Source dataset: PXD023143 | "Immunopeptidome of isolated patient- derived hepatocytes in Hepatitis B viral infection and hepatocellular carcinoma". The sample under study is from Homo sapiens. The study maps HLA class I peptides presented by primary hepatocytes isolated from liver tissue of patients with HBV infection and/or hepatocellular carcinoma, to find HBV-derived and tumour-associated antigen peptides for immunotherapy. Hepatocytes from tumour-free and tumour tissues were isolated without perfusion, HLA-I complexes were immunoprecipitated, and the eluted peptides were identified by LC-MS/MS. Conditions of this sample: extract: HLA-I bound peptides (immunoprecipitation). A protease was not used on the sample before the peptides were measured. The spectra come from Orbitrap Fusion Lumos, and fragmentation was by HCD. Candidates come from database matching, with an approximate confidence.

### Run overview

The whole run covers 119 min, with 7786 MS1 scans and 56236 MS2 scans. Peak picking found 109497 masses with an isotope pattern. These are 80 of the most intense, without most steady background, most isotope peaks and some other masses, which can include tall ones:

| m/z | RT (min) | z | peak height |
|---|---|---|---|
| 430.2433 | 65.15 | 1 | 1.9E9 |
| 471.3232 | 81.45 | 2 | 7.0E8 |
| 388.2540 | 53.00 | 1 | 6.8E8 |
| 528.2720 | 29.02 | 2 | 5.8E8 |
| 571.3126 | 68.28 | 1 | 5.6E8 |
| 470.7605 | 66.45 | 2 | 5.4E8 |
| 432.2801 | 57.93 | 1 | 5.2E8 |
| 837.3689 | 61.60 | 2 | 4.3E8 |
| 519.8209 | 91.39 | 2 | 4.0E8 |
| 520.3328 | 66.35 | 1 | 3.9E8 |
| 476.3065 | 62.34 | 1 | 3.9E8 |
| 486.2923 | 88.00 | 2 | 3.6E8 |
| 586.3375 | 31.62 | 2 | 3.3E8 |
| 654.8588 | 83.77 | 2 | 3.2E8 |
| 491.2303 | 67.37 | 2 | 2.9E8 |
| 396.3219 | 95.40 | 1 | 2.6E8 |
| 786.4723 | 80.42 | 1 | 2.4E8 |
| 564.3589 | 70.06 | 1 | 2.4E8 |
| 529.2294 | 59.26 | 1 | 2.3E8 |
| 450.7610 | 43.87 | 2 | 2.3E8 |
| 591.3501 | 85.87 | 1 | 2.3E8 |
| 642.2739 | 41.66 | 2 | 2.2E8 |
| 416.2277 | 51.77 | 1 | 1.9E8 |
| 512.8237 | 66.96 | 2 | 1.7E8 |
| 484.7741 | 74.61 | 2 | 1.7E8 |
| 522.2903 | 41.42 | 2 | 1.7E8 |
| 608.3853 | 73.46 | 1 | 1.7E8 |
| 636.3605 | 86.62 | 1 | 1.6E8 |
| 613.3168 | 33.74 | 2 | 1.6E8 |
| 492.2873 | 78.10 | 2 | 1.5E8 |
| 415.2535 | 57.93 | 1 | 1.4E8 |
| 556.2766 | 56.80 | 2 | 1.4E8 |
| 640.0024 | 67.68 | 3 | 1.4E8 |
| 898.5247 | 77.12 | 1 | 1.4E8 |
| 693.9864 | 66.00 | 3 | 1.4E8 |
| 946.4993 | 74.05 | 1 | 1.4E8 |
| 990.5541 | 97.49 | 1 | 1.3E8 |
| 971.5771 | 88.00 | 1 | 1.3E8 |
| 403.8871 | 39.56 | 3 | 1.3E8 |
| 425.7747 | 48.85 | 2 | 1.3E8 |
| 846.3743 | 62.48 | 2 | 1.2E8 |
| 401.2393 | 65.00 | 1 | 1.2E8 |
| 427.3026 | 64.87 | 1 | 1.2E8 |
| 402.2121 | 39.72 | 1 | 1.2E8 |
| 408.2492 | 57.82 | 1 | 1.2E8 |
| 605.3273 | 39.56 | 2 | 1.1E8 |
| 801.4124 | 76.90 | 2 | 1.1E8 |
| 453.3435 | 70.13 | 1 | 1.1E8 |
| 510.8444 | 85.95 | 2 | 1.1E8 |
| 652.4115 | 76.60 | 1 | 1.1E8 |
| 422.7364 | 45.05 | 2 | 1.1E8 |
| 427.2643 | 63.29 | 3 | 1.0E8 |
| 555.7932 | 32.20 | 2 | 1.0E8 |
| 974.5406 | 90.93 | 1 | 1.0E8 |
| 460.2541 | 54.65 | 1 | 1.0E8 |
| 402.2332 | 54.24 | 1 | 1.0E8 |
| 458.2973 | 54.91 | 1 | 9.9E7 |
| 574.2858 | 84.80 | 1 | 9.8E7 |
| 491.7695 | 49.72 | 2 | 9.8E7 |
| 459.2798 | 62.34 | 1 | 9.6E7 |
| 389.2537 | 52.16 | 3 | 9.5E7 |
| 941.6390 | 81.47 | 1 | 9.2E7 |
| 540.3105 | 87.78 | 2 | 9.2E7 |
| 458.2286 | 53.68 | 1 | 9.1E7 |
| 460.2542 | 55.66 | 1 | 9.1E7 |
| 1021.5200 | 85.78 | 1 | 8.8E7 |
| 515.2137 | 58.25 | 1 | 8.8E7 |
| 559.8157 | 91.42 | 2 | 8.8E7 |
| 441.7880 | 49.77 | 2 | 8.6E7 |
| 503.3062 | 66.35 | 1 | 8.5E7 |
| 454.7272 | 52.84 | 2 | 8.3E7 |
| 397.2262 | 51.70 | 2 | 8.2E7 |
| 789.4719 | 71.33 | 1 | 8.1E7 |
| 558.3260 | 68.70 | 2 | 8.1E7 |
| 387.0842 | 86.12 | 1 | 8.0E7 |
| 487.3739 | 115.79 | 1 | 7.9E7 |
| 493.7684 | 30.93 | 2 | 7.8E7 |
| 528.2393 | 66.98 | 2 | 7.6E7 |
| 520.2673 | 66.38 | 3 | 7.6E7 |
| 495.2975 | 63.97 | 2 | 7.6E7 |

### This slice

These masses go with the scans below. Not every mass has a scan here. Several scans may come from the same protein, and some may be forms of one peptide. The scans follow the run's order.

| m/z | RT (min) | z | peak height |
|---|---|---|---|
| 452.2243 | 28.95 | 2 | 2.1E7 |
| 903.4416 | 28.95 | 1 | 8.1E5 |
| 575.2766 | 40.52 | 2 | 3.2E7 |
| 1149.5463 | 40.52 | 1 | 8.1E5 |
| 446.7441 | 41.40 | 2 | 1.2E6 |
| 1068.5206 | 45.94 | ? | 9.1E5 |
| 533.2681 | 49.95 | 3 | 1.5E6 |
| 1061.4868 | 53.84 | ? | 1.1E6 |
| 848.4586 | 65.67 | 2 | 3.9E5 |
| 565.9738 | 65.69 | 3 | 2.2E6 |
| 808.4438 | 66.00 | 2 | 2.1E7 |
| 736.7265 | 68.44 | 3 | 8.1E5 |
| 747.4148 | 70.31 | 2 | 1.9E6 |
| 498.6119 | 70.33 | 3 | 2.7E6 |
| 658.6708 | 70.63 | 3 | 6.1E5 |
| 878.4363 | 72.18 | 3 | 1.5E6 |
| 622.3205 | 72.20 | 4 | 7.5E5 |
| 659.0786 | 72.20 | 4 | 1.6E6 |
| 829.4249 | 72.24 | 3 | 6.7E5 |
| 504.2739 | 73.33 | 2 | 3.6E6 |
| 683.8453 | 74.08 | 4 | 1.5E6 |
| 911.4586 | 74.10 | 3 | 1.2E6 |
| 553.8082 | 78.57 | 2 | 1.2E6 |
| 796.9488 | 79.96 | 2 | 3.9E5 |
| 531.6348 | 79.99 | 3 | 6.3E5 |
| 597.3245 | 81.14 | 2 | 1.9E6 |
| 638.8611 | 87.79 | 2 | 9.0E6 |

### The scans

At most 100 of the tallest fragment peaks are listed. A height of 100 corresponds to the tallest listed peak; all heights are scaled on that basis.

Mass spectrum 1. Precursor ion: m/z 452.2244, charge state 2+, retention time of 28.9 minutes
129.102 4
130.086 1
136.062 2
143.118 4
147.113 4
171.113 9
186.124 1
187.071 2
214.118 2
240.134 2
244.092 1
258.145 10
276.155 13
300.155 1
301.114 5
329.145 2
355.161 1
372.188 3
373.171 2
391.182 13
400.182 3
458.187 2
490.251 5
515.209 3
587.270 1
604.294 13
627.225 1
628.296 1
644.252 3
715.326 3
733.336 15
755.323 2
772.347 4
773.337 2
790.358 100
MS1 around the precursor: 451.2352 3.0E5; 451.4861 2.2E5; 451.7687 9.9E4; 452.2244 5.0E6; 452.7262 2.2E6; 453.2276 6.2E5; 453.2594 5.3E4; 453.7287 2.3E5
Match: IGENVDEK
Probability correct: 99%
Protein: Carbamoyl-phosphate synthase [ammonia], mitochondrial (CPS1, P31327)
Labelled peaks:
mz,ion
147.113,y1
276.155,y2
391.182,y3
490.251,y4
604.294,y5
733.336,y6
790.358,y7
171.113,b2
300.155,b3
628.296,b6
129.102,y1-H2O
130.086,y1-NH3
258.145,y2-H2O
373.171,y3-H2O
587.270,y5-NH3
715.326,y6-H2O
772.347,y7-H2O
773.337,y7-NH3
143.118,a2
186.124,internal NV-CO
187.071,internal GE
214.118,internal NV
244.092,internal EN
301.114,internal GEN
329.145,internal NVD
400.182,internal GENV
458.187,internal ENVD

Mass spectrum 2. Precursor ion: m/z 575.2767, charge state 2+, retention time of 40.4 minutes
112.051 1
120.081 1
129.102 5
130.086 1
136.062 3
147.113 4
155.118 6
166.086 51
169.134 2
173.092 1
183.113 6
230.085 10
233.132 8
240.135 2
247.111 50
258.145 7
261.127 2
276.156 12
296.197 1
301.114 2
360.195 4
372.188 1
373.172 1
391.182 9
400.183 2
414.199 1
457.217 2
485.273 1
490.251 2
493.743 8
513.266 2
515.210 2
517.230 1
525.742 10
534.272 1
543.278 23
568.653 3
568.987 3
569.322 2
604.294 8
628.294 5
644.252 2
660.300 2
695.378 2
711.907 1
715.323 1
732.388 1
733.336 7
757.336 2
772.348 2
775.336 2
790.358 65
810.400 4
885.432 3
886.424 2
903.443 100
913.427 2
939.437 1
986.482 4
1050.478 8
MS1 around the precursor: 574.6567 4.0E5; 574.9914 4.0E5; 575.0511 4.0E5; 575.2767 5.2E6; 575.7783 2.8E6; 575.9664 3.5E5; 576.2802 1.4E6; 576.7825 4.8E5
Relative to scan 1, this peptide measures about 246.10 Da heavier. Shared peaks include that scan's y1, y2, y3, y4, y5, y6 and y7.
Match: VM(ox)IGENVDEK
Probability correct: 99%
Protein: Carbamoyl-phosphate synthase [ammonia], mitochondrial (CPS1, P31327)
Labelled peaks:
mz,ion
147.113,y1
276.156,y2
391.182,y3
490.251,y4
604.294,y5
733.336,y6
790.358,y7
903.443,y8
1050.478,y9
525.742,y9++
247.111,b2
360.195,b3
660.300,b6
129.102,y1-H2O
130.086,y1-NH3
258.145,y2-H2O
373.172,y3-H2O
715.323,y6-H2O
772.348,y7-H2O
885.432,y8-H2O
886.424,y8-NH3
986.482,y9-CH4SO
493.743,y9-CH4SO++
517.230,y9-NH3++
183.113,b2-CH4SO
296.197,b3-CH4SO
695.378,b7-CH4SO
810.400,b8-CH4SO
939.437,b9-CH4SO
543.278,precursor-CH4SO++
233.132,internal M(ox)I-CO
261.127,internal M(ox)I
301.114,internal GEN
400.183,internal GENV
414.199,internal IGEN

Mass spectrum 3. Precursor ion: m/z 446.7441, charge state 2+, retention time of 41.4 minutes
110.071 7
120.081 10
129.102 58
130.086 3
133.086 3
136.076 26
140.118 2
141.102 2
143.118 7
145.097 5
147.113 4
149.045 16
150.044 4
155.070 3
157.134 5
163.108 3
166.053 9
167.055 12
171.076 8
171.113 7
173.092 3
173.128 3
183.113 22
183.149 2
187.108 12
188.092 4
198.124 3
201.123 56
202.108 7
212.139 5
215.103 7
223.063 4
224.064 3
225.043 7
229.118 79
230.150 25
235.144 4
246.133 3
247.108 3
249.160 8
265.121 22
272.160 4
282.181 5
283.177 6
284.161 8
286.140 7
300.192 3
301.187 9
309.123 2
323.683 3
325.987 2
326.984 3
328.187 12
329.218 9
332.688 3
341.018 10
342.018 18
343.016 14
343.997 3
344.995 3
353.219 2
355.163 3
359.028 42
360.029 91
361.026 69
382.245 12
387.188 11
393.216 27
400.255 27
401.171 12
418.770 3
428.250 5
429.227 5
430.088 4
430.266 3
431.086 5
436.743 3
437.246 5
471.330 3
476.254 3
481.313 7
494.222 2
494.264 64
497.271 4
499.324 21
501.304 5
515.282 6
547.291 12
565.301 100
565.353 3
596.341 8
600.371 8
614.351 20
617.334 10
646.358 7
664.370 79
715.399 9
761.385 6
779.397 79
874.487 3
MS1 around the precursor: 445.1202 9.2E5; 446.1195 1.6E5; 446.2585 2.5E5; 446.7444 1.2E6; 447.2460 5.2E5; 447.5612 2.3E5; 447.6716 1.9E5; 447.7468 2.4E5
Match: IDVATKVM(ox)
Probability correct: 99%
Protein: Carbamoyl-phosphate synthase [ammonia], mitochondrial (CPS1, P31327)
Labelled peaks:
mz,ion
166.053,y1
265.121,y2
393.216,y3
494.264,y4
565.301,y5
664.370,y6
332.688,y6++
779.397,y7
229.118,b2
328.187,b3
329.218,y3-CH4SO
430.266,y4-CH4SO
476.254,y4-H2O
501.304,y5-CH4SO
547.291,y5-H2O
600.371,y6-CH4SO
646.358,y6-H2O
323.683,y6-H2O++
715.399,y7-CH4SO
761.385,y7-H2O
201.123,a2
300.192,a3
143.118,internal VA-CO
145.097,internal AT-CO
171.113,internal VA
173.092,internal AT
187.108,internal DV-CO
212.139,internal TK-H2O
215.103,internal DV
230.150,internal TK
272.160,internal VAT
283.177,internal ATK-H2O
286.140,internal DVA
301.187,internal ATK
387.188,internal DVAT
400.255,internal VATK

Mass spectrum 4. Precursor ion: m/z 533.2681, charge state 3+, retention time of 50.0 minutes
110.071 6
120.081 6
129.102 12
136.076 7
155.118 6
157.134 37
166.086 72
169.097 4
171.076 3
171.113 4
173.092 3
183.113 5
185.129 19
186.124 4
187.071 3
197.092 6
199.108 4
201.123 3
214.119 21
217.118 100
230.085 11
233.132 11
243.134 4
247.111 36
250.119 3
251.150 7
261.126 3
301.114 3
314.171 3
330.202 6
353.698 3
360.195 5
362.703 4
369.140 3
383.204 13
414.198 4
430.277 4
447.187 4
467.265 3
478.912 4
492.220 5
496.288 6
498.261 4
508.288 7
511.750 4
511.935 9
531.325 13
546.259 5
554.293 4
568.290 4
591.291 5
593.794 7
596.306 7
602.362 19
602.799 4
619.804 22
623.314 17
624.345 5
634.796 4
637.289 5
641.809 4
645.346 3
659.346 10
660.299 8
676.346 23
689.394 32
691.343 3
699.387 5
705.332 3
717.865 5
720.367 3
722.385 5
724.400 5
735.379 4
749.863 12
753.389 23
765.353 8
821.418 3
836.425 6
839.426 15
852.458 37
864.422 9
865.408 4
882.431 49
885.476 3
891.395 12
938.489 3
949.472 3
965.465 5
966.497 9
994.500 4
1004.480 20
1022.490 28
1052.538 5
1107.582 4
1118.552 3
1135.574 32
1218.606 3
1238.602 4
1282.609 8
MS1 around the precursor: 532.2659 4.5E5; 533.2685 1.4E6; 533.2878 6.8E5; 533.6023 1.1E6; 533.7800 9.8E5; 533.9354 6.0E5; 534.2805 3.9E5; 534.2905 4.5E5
Against scan 2, the neutral mass is about 448.24 Da heavier. Recurring here: that scan's b2, b3 and b6. Moved by the same mass: that scan's y2 to 724.400 (y6 here), y3 to 839.426 (y7 here), y4 to 938.489 (y8 here), y5 to 1052.538 (y9 here), y7 to 1238.602 (y11 here).
Match: VM(ox)IGENVDEKHLPT
Probability correct: 98%
Protein: Carbamoyl-phosphate synthase [ammonia], mitochondrial (CPS1, P31327)
Labelled peaks:
mz,ion
217.118,y2
330.202,y3
467.265,y4
724.400,y6
362.703,y6++
839.426,y7
938.489,y8
1052.538,y9
591.291,y10++
1238.602,y11
619.804,y11++
676.346,y12++
749.863,y13++
247.111,b2
360.195,b3
546.259,b5
660.299,b6
634.796,b11++
691.343,b12++
199.108,y2-H2O
353.698,y6-H2O++
821.418,y7-H2O
717.865,y13-CH4SO++
183.113,b2-CH4SO
596.306,b6-CH4SO
511.935,precursor-CH4SO+++
301.114,internal GEN
414.198,internal IGEN
447.187,internal M(ox)IGE
508.288,internal EKHL
110.071,immonium H
Looks chimeric with: ALEEQLHQV, 2+, precursor 533.78. Ions: b2 185.129, b3 314.171, y3 383.204, y4 496.288, y5 624.345, y6 753.389, y7 882.431, b8 949.472

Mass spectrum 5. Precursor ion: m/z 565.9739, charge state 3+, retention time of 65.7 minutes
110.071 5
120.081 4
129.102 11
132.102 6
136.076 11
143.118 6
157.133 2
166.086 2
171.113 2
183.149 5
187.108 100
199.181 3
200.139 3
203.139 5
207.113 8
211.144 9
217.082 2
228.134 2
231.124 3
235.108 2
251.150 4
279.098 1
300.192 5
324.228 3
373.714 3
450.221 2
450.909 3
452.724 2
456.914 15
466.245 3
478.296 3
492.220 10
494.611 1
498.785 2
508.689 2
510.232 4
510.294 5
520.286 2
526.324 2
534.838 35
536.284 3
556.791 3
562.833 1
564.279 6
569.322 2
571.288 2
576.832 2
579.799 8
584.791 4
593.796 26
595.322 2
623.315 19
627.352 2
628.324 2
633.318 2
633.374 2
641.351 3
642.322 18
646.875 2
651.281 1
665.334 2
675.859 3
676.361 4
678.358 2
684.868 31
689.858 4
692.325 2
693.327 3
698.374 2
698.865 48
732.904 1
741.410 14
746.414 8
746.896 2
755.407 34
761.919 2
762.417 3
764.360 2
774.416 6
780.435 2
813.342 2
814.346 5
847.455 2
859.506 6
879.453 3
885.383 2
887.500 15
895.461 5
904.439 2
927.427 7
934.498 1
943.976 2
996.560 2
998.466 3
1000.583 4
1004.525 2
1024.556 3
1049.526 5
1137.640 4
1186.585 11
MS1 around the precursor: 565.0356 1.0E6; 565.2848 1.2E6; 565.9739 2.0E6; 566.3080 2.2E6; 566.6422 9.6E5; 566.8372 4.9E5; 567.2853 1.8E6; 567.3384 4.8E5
Match: DEKHLPTLDHPIIPA
Probability correct: 99%
Protein: Carbamoyl-phosphate synthase [ammonia], mitochondrial (CPS1, P31327)
Labelled peaks:
mz,ion
187.108,y2
300.192,y3
762.417,y7
510.232,b4
623.315,b5
934.498,b8
1049.526,b9
1186.585,b10
593.796,b10++
642.322,b11++
698.865,b12++
755.407,b13++
492.220,b4-H2O
584.791,b10-H2O++
633.318,b11-H2O++
689.858,b12-H2O++
746.896,b13-NH3++
217.082,a2
595.322,a5
183.149,internal LP-CO
211.144,internal LP
251.150,internal HL
324.228,internal PII
564.279,internal PTLDH
110.071,immonium H

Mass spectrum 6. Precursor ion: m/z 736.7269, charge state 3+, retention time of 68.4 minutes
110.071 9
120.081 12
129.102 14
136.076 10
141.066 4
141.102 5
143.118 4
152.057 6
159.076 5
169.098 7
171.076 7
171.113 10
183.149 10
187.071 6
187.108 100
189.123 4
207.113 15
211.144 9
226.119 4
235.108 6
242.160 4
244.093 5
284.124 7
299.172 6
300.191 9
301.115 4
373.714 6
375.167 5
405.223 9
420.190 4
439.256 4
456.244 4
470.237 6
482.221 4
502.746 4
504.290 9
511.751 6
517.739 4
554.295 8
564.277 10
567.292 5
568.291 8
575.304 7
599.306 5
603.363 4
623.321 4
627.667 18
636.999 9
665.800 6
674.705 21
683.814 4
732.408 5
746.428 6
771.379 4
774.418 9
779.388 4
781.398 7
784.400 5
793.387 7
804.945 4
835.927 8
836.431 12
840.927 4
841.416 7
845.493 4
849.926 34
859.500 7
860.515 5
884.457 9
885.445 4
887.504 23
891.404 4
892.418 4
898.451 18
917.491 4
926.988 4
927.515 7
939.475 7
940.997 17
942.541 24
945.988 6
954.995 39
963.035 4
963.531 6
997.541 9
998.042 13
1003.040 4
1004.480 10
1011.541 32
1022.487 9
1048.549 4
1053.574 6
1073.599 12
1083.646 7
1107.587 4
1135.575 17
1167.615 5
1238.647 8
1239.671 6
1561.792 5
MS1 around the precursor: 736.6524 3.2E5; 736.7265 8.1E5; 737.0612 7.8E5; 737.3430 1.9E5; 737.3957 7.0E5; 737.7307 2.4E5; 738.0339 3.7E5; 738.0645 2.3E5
Relative to scan 5, this peptide measures about 512.26 Da heavier. Recurring here: that scan's y2 and y3. Shifted by that mass, divided by the ion's charge: that scan's b4 to 1022.487 (b9 here), b5 to 1135.575 (b10 here), b9 to 1561.792 (b14 here), b10++ to 849.926 (b15++ here), b11++ to 898.451 (b16++ here).
Match: IGENVDEKHLPTLDHPIIPA
Probability correct: 90%
Protein: Carbamoyl-phosphate synthase [ammonia], mitochondrial (CPS1, P31327)
Labelled peaks:
mz,ion
187.108,y2
300.191,y3
1073.599,y10
171.113,b2
1022.487,b9
511.751,b9++
1135.575,b10
568.291,b10++
1561.792,b14
781.398,b14++
849.926,b15++
898.451,b16++
954.995,b17++
1011.541,b18++
169.098,y2-H2O
1004.480,b9-H2O
502.746,b9-H2O++
840.927,b15-H2O++
841.416,b15-NH3++
945.988,b17-H2O++
143.118,a2
1107.587,a10
301.115,internal GEN
564.277,internal PTLDH
110.071,immonium H

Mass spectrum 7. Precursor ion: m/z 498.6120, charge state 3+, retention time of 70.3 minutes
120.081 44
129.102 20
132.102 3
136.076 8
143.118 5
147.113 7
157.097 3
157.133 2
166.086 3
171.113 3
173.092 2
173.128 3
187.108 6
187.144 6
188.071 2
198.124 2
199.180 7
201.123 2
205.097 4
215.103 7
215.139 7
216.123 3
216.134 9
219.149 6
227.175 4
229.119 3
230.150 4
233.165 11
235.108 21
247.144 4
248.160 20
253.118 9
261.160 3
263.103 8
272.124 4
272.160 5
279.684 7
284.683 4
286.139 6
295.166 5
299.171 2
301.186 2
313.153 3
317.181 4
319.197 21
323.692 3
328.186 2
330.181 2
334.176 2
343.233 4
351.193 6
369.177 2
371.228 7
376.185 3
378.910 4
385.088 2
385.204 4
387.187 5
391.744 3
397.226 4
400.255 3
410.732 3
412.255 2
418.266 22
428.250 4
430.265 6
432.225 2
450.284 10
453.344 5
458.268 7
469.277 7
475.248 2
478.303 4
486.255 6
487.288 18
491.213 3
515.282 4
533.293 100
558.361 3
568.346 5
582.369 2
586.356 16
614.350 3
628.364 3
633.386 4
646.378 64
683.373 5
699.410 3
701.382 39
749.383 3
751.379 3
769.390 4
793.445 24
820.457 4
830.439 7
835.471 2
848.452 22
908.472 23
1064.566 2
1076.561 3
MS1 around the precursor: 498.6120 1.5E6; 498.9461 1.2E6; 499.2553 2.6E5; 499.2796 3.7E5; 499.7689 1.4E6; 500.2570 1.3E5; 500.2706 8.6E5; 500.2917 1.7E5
Match: SKTLGVDFIDVATK
Probability correct: 99%
Protein: Carbamoyl-phosphate synthase [ammonia], mitochondrial (CPS1, P31327)
Labelled peaks:
mz,ion
147.113,y1
248.160,y2
319.197,y3
418.266,y4
533.293,y5
646.378,y6
323.692,y6++
793.445,y7
397.226,y7++
908.472,y8
1064.566,y10
216.134,b2
317.181,b3
430.265,b4
487.288,b5
586.356,b6
701.382,b7
351.193,b7++
848.452,b8
1076.561,b10
129.102,y1-H2O
230.150,y2-H2O
301.186,y3-H2O
400.255,y4-H2O
201.123,y4-NH3++
515.282,y5-H2O
628.364,y6-H2O
198.124,b2-H2O
299.171,b3-H2O
412.255,b4-H2O
469.277,b5-H2O
568.346,b6-H2O
683.373,b7-H2O
830.439,b8-H2O
558.361,a6
820.457,a8
143.118,internal LG-CO
157.097,internal GV
171.113,internal LG
173.092,internal AT
187.108,internal VD-CO
187.144,internal TL-CO
215.103,internal VD
215.139,internal TL
229.119,internal ID
233.165,internal FI-CO
235.108,internal DF-CO
261.160,internal FI
263.103,internal DF
272.124,internal GVD
272.160,internal TLG
286.139,internal DVA
328.186,internal IDV
343.233,internal KTL
371.228,internal TLGV
376.185,internal DFI
387.187,internal DVAT
491.213,internal DFID
120.081,immonium F

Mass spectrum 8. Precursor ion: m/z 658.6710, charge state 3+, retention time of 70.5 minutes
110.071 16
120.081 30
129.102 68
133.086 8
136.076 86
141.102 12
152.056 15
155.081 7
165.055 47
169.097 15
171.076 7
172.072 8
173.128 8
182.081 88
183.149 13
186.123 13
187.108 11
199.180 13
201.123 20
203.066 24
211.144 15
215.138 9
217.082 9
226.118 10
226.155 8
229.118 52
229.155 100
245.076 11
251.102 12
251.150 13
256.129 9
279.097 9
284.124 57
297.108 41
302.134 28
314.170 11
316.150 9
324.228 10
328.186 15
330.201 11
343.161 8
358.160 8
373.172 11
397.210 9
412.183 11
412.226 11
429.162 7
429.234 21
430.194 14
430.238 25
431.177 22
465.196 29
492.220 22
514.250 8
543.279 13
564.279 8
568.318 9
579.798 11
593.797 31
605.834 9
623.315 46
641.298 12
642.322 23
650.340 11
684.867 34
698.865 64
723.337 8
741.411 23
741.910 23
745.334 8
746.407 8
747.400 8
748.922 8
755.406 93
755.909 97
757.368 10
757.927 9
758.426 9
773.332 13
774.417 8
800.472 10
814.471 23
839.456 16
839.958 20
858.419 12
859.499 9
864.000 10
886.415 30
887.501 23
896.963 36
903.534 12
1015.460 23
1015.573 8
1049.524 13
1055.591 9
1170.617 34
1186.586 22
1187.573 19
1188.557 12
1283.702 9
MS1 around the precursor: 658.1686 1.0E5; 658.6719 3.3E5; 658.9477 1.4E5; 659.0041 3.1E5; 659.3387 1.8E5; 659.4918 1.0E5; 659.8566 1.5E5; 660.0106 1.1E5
Relative to scan 5, this peptide measures about 278.09 Da heavier. Shared peaks include scan 5's b5, b9, b10, b10++, b11++, b12++ and b13++. Shifted by that mass: scan 5's y2 to 465.196 (y4 here).
Match: DEKHLPTLDHPIIPADY
Probability correct: 99%
Protein: Carbamoyl-phosphate synthase [ammonia], mitochondrial (CPS1, P31327)
Labelled peaks:
mz,ion
182.081,y1
297.108,y2
465.196,y4
245.076,b2
373.172,b3
623.315,b5
1049.524,b9
1186.586,b10
593.797,b10++
642.322,b11++
698.865,b12++
755.406,b13++
839.456,b15++
896.963,b16++
279.097,y2-H2O
492.220,b4-H2O
746.407,b13-H2O++
217.082,a2
284.124,internal PAD
324.228,internal PII
397.210,internal IPAD
564.279,internal PTLDH
110.071,immonium H
136.076,immonium Y
755.909,b13++ 13C
839.958,b15++ 13C

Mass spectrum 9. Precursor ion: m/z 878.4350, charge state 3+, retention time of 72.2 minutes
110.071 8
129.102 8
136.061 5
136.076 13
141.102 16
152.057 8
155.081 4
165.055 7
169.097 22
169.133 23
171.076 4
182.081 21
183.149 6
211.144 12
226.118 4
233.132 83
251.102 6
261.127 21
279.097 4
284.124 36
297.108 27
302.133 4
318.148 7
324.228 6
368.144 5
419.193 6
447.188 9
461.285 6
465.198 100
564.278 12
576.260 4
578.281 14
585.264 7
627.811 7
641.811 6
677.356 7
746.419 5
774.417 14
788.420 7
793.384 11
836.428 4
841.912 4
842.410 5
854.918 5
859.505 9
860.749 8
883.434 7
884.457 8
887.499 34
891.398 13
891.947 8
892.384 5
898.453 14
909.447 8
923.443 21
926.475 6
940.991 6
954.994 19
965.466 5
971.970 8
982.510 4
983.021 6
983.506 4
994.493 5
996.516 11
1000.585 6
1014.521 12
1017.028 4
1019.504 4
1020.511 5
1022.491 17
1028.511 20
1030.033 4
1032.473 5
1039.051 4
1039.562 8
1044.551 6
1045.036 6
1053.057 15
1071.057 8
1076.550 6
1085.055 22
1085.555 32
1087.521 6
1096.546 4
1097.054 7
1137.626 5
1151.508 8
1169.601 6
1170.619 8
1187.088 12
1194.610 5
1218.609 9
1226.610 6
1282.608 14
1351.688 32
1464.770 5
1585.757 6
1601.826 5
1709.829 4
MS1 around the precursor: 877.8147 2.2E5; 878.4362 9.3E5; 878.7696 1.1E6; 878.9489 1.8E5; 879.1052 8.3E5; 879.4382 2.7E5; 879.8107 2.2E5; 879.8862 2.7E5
Against scan 8, the neutral mass is about 659.29 Da heavier. Shared peaks include scan 8's y1, y2 and y4. Shifted by that mass, divided by the ion's charge: scan 8's b3 to 1032.473 (b9 here), b5 to 1282.608 (b11 here), b10++ to 923.443 (b16++ here), b11++ to 971.970 (b17++ here), b12++ to 1028.511 (b18++ here).
Match: M(ox)IGENVDEKHLPTLDHPIIPADY
Probability correct: 99%
Protein: Carbamoyl-phosphate synthase [ammonia], mitochondrial (CPS1, P31327)
Labelled peaks:
mz,ion
182.081,y1
297.108,y2
368.144,y3
465.198,y4
578.281,y5
788.420,y7
1351.688,y12
1464.770,y13
1601.826,y14
1187.088,y21++
261.127,b2
318.148,b3
447.188,b4
1032.473,b9
585.264,b10++
1282.608,b11
641.811,b11++
854.918,b15++
923.443,b16++
971.970,b17++
1028.511,b18++
1085.055,b19++
1226.610,b22++
279.097,y2-H2O
1022.491,y9-H2O
1151.508,b10-H2O
576.260,b10-H2O++
1218.609,b11-CH4SO
1019.504,b18-H2O++
233.132,a2
419.193,a4
141.102,internal PA-CO
169.097,internal PA
183.149,internal LP-CO
211.144,internal LP
284.124,internal PAD
324.228,internal PII
461.285,internal HPII
564.278,internal PTLDH
110.071,immonium H
136.076,immonium Y
1085.555,b19++ 13C

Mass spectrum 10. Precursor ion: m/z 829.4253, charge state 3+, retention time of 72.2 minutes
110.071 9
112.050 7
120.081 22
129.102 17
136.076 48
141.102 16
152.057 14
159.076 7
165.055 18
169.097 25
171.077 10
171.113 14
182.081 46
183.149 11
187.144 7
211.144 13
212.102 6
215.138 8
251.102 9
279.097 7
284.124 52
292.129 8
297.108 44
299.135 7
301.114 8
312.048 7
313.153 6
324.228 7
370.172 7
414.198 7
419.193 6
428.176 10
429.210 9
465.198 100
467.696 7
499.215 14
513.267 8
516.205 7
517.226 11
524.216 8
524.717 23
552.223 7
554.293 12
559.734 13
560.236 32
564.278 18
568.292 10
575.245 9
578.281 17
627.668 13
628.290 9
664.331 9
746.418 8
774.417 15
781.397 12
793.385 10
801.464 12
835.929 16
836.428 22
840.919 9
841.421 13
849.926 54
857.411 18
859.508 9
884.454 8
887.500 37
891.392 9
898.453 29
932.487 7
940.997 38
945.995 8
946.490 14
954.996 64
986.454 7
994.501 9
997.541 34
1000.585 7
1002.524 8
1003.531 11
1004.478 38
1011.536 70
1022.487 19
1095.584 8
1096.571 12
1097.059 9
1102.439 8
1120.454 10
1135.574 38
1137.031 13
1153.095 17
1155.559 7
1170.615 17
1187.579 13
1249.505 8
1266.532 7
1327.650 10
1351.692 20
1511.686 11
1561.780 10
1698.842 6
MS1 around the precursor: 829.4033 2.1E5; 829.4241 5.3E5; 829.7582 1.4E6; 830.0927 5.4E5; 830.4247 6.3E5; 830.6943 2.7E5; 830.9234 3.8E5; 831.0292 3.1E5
Against scan 6, the neutral mass is about 278.10 Da heavier. Shared peaks include that scan's b10, b10++, b14, b14++, b15++, b16++, b17++ and b18++. Moved by the same mass: scan 6's y2 to 465.198 (y4 here), y3 to 578.281 (y5 here), y10 to 1351.692 (y12 here).
Match: IGENVDEKHLPTLDHPIIPADY
Probability correct: 99%
Protein: Carbamoyl-phosphate synthase [ammonia], mitochondrial (CPS1, P31327)
Labelled peaks:
mz,ion
182.081,y1
297.108,y2
465.198,y4
578.281,y5
1351.692,y12
171.113,b2
414.198,b4
513.267,b5
628.290,b6
1022.487,b9
1135.574,b10
568.292,b10++
1561.780,b14
781.397,b14++
1698.842,b15
849.926,b15++
898.453,b16++
954.996,b17++
1011.536,b18++
1095.584,b20++
1153.095,b21++
279.097,y2-H2O
1004.478,b9-H2O
840.919,b15-H2O++
945.995,b17-H2O++
946.490,b17-NH3++
1002.524,b18-H2O++
994.501,a9
141.102,internal PA-CO
169.097,internal PA
183.149,internal LP-CO
187.144,internal TL-CO
211.144,internal LP
215.138,internal TL
284.124,internal PAD
301.114,internal GEN
324.228,internal PII
564.278,internal PTLDH
110.071,immonium H
136.076,immonium Y
841.421,b15-H2O++ 13C

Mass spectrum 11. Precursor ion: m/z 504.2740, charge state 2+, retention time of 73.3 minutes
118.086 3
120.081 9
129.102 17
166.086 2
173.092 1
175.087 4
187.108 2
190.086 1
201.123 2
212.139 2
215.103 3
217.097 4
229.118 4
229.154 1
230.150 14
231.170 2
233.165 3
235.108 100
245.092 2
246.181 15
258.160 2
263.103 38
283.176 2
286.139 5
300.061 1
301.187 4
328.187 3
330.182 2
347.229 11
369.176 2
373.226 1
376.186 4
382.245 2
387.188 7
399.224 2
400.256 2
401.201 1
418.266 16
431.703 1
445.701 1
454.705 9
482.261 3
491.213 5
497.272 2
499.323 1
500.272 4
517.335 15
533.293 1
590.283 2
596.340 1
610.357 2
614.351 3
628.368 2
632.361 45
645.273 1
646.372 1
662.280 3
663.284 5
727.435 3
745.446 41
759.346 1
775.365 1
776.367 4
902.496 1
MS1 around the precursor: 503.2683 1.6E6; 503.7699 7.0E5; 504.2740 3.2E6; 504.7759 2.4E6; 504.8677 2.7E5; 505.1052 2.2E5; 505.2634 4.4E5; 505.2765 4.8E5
Match: DFIDVATKV
Probability correct: 99%
Protein: Carbamoyl-phosphate synthase [ammonia], mitochondrial (CPS1, P31327)
Labelled peaks:
mz,ion
118.086,y1
246.181,y2
347.229,y3
418.266,y4
517.335,y5
632.361,y6
745.446,y7
373.226,y7++
263.103,b2
376.186,b3
491.213,b4
590.283,b5
229.154,y2-NH3
400.256,y4-H2O
201.123,y4-NH3++
499.323,y5-H2O
614.351,y6-H2O
727.435,y7-H2O
245.092,b2-H2O
235.108,a2
173.092,internal AT
187.108,internal DV-CO
212.139,internal TK-H2O
215.103,internal DV
229.118,internal ID
230.150,internal TK
283.176,internal ATK-H2O
286.139,internal DVA
301.187,internal ATK
328.187,internal IDV
387.188,internal DVAT
399.224,internal IDVA
120.081,immonium F

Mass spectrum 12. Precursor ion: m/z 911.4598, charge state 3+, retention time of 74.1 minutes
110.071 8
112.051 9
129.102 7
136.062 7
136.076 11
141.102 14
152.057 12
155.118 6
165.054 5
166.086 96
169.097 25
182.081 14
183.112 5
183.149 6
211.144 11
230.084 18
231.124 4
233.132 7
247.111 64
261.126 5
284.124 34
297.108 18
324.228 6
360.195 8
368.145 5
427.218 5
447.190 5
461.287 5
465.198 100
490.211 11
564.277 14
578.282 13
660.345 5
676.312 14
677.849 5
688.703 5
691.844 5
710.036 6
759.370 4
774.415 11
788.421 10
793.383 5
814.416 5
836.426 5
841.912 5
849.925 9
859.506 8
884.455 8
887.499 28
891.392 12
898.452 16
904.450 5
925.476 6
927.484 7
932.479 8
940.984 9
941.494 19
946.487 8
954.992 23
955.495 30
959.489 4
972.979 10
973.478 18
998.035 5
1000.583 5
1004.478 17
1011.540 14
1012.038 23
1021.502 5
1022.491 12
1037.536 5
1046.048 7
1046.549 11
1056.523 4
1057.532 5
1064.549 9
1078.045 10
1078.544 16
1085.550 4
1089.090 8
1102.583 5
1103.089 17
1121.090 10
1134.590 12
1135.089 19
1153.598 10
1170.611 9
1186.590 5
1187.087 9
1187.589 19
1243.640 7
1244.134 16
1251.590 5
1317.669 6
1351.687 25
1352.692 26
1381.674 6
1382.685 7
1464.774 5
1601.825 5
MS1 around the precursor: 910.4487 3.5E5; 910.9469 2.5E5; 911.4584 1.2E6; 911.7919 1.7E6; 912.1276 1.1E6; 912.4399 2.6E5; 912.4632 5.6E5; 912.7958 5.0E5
Against scan 9, the neutral mass is about 99.07 Da heavier. Shared peaks include scan 9's y3, y4, y5, y7, y12, y13, y14 and y21++. Shifted by that mass, divided by the ion's charge: scan 9's b2 to 360.195 (b3 here), b11 to 1381.674 (b12 here), b15++ to 904.450 (b16++ here), b16++ to 972.979 (b17++ here), b17++ to 1021.502 (b18++ here).
Match: VM(ox)IGENVDEKHLPTLDHPIIPADY
Probability correct: 99%
Protein: Carbamoyl-phosphate synthase [ammonia], mitochondrial (CPS1, P31327)
Labelled peaks:
mz,ion
182.081,y1
297.108,y2
368.145,y3
465.198,y4
578.282,y5
788.421,y7
925.476,y8
1153.598,y10
1351.687,y12
1464.774,y13
1601.825,y14
1187.087,y21++
1243.640,y22++
247.111,b2
360.195,b3
759.370,b7
1381.674,b12
904.450,b16++
972.979,b17++
1021.502,b18++
1078.045,b19++
1134.590,b20++
447.190,y4-H2O
1022.491,y9-H2O
1085.550,y19-NH3++
183.112,b2-CH4SO
284.124,internal PAD
324.228,internal PII
427.218,internal PTLD
461.287,internal HPII
564.277,internal PTLDH
110.071,immonium H
136.076,immonium Y
973.478,b17++ 13C
1078.544,b19++ 13C
1135.089,b20++ 13C
1187.589,y21++ 13C
1244.134,y22++ 13C
1352.692,y12 13C
1382.685,b12 13C

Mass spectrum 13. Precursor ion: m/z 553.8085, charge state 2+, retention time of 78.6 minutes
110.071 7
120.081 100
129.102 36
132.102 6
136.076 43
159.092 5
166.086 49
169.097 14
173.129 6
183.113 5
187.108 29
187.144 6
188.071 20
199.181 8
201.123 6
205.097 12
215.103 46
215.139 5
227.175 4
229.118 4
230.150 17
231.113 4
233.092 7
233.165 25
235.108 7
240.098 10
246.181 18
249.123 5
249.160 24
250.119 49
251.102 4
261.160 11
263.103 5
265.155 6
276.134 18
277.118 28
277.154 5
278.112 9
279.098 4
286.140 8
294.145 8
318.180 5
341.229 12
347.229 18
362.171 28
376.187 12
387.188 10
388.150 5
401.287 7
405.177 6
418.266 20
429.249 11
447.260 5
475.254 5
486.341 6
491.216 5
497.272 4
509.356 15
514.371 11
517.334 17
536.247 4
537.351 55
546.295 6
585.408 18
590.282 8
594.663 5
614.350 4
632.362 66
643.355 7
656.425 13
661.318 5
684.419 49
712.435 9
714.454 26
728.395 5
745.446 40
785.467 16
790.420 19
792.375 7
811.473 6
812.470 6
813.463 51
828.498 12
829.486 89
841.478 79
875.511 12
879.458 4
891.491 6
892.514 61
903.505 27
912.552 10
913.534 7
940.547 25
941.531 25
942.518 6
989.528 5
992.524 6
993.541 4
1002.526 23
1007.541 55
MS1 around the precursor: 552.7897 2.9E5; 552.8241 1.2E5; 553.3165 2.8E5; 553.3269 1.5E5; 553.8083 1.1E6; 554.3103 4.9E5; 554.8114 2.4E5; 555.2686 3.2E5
Relative to scan 11, this peptide measures about 99.07 Da heavier. Recurring here: scan 11's y2, y3, y4, y5, y6 and y7. Moved by the same mass: that scan's b2 to 362.171 (b3 here), b3 to 475.254 (b4 here), b4 to 590.282 (b5 here).
Match: VDFIDVATKV
Probability correct: 99%
Protein: Carbamoyl-phosphate synthase [ammonia], mitochondrial (CPS1, P31327)
Labelled peaks:
mz,ion
246.181,y2
347.229,y3
418.266,y4
517.334,y5
632.362,y6
745.446,y7
892.514,y8
1007.541,y9
215.103,b2
362.171,b3
475.254,b4
590.282,b5
989.528,b9
614.350,y6-H2O
187.108,a2
447.260,a4
286.140,internal DVA
376.187,internal DFI
387.188,internal DVAT
491.216,internal DFID
120.081,immonium F
Looks chimeric with: NYDEALRLL, 2+, precursor 553.80. Ions: y1 132.102, b2 278.112, y3 401.287, y4 514.371, y5 585.408, y6 714.454

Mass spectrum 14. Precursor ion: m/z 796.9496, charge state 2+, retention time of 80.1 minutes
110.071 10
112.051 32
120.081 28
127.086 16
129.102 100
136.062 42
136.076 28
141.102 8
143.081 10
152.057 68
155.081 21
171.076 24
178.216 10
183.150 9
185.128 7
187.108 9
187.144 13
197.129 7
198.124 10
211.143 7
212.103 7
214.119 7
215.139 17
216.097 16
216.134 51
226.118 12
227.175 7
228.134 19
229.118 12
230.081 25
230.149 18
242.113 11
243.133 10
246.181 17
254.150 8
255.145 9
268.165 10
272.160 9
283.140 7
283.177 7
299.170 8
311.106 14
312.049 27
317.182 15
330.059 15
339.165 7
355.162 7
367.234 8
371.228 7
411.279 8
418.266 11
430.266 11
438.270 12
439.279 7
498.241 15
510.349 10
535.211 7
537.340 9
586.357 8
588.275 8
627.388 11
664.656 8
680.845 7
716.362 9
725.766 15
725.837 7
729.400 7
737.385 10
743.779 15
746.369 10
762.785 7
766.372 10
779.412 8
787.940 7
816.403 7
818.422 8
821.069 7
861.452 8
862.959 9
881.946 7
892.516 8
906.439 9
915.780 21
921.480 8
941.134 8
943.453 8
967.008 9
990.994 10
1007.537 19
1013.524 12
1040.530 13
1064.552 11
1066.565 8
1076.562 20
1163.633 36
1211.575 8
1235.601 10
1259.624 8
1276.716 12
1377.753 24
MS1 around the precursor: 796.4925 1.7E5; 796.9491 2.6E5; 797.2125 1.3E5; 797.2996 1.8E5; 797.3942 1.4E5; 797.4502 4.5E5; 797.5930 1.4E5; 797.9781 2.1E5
Relative to scan 7, the neutral mass is about 99.07 Da heavier. The peaks in common include that scan's b2, b3, b4, b6 and b10. Moved by the same mass: scan 7's y1 to 246.181 (y2 here), y3 to 418.266 (y4 here), y7 to 892.516 (y8 here), y8 to 1007.537 (y9 here), y10 to 1163.633 (y11 here).
Match: SKTLGVDFIDVATKV
Probability correct: 99%
Protein: Carbamoyl-phosphate synthase [ammonia], mitochondrial (CPS1, P31327)
Labelled peaks:
mz,ion
246.181,y2
418.266,y4
892.516,y8
1007.537,y9
1163.633,y11
1276.716,y12
1377.753,y13
216.134,b2
317.182,b3
430.266,b4
586.357,b6
1076.562,b10
198.124,b2-H2O
299.170,b3-H2O
729.400,b14-H2O++
787.940,precursor-H2O++
254.150,internal TLG-H2O
272.160,internal TLG
371.228,internal TLGV
120.081,immonium F

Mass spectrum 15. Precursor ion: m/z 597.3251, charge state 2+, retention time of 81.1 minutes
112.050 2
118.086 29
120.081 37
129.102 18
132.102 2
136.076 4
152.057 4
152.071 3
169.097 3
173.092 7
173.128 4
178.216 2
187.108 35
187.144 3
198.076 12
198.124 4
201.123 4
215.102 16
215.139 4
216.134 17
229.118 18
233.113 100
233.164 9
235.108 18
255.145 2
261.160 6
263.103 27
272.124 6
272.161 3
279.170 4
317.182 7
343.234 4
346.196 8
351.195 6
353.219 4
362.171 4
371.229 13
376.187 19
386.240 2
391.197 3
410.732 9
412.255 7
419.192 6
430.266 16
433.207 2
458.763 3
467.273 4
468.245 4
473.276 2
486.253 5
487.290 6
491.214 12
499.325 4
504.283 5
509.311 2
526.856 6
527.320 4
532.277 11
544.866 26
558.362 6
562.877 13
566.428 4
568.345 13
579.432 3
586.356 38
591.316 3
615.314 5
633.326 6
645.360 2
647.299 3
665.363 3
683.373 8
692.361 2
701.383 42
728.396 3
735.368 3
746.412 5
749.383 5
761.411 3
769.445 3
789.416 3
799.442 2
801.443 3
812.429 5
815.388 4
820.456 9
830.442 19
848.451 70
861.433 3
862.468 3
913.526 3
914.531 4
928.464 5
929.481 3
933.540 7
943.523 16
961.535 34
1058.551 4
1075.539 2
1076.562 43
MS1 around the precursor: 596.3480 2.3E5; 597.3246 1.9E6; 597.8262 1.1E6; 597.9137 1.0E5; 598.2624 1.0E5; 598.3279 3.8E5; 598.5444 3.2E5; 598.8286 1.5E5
Compared with scan 7, this peptide measures about 300.18 Da lighter. The peaks in common include that scan's b3, b4, b5, b6, b7, b7++, b8 and b10. Moved by the same mass: scan 7's y4 to 118.086 (y1 here), y5 to 233.113 (y2 here), y6 to 346.196 (y3 here).
Match: SKTLGVDFIDV
Probability correct: 99%
Protein: Carbamoyl-phosphate synthase [ammonia], mitochondrial (CPS1, P31327)
Labelled peaks:
mz,ion
118.086,y1
233.113,y2
346.196,y3
216.134,b2
317.182,b3
430.266,b4
487.290,b5
586.356,b6
701.383,b7
351.195,b7++
848.451,b8
961.535,b9
1076.562,b10
215.102,y2-H2O
198.124,b2-H2O
412.255,b4-H2O
568.345,b6-H2O
683.373,b7-H2O
830.442,b8-H2O
943.523,b9-H2O
1058.551,b10-H2O
558.362,a6
820.456,a8
933.540,a9
187.144,internal TL-CO
201.123,internal ID-CO
215.139,internal TL
229.118,internal ID
233.164,internal FI-CO
235.108,internal DF-CO
261.160,internal FI
263.103,internal DF
272.124,internal GVD
272.161,internal TLG
343.234,internal KTL
362.171,internal VDF
371.229,internal TLGV
376.187,internal DFI
419.192,internal GVDF
491.214,internal DFID
120.081,immonium F

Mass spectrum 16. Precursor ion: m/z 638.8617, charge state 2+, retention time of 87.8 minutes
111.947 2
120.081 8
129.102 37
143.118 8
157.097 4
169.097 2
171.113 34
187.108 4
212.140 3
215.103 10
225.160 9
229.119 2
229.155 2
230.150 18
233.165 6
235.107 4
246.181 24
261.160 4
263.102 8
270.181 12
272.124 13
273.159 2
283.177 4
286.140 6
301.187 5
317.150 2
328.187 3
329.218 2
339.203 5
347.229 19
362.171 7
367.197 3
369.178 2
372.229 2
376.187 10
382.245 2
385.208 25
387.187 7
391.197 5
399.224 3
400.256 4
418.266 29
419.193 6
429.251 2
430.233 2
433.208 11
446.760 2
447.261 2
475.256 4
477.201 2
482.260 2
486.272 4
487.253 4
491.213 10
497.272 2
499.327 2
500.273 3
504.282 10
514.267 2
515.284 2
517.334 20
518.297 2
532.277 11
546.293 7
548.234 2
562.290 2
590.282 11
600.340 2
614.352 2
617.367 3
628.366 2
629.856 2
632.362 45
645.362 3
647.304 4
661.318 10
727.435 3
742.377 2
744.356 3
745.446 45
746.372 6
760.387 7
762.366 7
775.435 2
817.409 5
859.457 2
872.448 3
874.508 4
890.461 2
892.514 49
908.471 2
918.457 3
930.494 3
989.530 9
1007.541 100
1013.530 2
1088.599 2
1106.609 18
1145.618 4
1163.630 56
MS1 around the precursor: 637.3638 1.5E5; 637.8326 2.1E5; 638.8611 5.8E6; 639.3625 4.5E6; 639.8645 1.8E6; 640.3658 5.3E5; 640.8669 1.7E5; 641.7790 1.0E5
Against scan 13, this peptide measures about 170.11 Da heavier. Shared peaks include scan 13's y2, y3, y4, y5, y6, y7, y8 and y9. Shifted by that mass: that scan's b2 to 385.208 (b4 here), b3 to 532.277 (b5 here), b4 to 645.362 (b6 here), b5 to 760.387 (b7 here).
Match: LGVDFIDVATKV
Probability correct: 99%
Protein: Carbamoyl-phosphate synthase [ammonia], mitochondrial (CPS1, P31327)
Labelled peaks:
mz,ion
246.181,y2
347.229,y3
418.266,y4
517.334,y5
632.362,y6
745.446,y7
892.514,y8
446.760,y8++
1007.541,y9
1106.609,y10
1163.630,y11
171.113,b2
270.181,b3
385.208,b4
532.277,b5
645.362,b6
760.387,b7
859.457,b8
930.494,b9
229.155,y2-NH3
329.218,y3-H2O
400.256,y4-H2O
499.327,y5-H2O
614.352,y6-H2O
727.435,y7-H2O
874.508,y8-H2O
989.530,y9-H2O
1088.599,y10-H2O
1145.618,y11-H2O
367.197,b4-H2O
514.267,b5-H2O
742.377,b7-H2O
1013.530,b10-H2O
143.118,a2
504.282,a5
617.367,a6
629.856,precursor-H2O++
129.102,internal GV-CO
157.097,internal GV
187.108,internal VD-CO
212.140,internal TK-H2O
215.103,internal VD
229.119,internal ID
230.150,internal TK
233.165,internal FI-CO
235.107,internal DF-CO
261.160,internal FI
263.102,internal DF
272.124,internal GVD
283.177,internal ATK-H2O
286.140,internal DVA
301.187,internal ATK
328.187,internal IDV
362.171,internal VDF
376.187,internal DFI
387.187,internal DVAT
399.224,internal IDVA
419.193,internal GVDF
475.256,internal VDFI
491.213,internal DFID
120.081,immonium F

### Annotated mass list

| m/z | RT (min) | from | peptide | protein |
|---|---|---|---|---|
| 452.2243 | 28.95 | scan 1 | IGENVDEK | CPS1 |
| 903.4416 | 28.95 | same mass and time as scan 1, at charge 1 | IGENVDEK | CPS1 |
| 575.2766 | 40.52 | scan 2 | VM(ox)IGENVDEK | CPS1 |
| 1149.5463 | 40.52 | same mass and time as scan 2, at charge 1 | VM(ox)IGENVDEK | CPS1 |
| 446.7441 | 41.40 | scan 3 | IDVATKVM(ox) | CPS1 |
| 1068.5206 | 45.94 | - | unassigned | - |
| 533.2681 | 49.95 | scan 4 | VM(ox)IGENVDEKHLPT | CPS1 |
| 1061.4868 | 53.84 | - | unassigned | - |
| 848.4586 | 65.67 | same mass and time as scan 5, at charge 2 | DEKHLPTLDHPIIPA | CPS1 |
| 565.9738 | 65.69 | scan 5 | DEKHLPTLDHPIIPA | CPS1 |
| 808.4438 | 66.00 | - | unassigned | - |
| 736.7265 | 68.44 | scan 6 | IGENVDEKHLPTLDHPIIPA | CPS1 |
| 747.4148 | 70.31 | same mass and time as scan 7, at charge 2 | SKTLGVDFIDVATK | CPS1 |
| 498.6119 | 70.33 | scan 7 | SKTLGVDFIDVATK | CPS1 |
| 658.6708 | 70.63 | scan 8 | DEKHLPTLDHPIIPADY | CPS1 |
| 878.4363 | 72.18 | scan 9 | M(ox)IGENVDEKHLPTLDHPIIPADY | CPS1 |
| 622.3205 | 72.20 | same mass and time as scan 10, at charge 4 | IGENVDEKHLPTLDHPIIPADY | CPS1 |
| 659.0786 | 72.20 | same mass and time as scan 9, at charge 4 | M(ox)IGENVDEKHLPTLDHPIIPADY | CPS1 |
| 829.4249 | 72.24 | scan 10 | IGENVDEKHLPTLDHPIIPADY | CPS1 |
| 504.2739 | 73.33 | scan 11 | DFIDVATKV | CPS1 |
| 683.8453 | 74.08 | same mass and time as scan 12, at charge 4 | VM(ox)IGENVDEKHLPTLDHPIIPADY | CPS1 |
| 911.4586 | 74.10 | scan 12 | VM(ox)IGENVDEKHLPTLDHPIIPADY | CPS1 |
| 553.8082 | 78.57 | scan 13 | VDFIDVATKV | CPS1 |
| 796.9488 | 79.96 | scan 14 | SKTLGVDFIDVATKV | CPS1 |
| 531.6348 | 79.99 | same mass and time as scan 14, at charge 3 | SKTLGVDFIDVATKV | CPS1 |
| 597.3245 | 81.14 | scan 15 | SKTLGVDFIDV | CPS1 |
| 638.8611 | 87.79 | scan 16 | LGVDFIDVATKV | CPS1 |

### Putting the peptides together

- Scans 1, 2, 3, 4, 5, 6, 7, 8, 9, 10, 11, 12, 13, 14, 15 and 16: 16 peptides of Carbamoyl-phosphate synthase [ammonia], mitochondrial (CPS1, P31327). These scans cover residues 1268-1305 of its 1500 residues.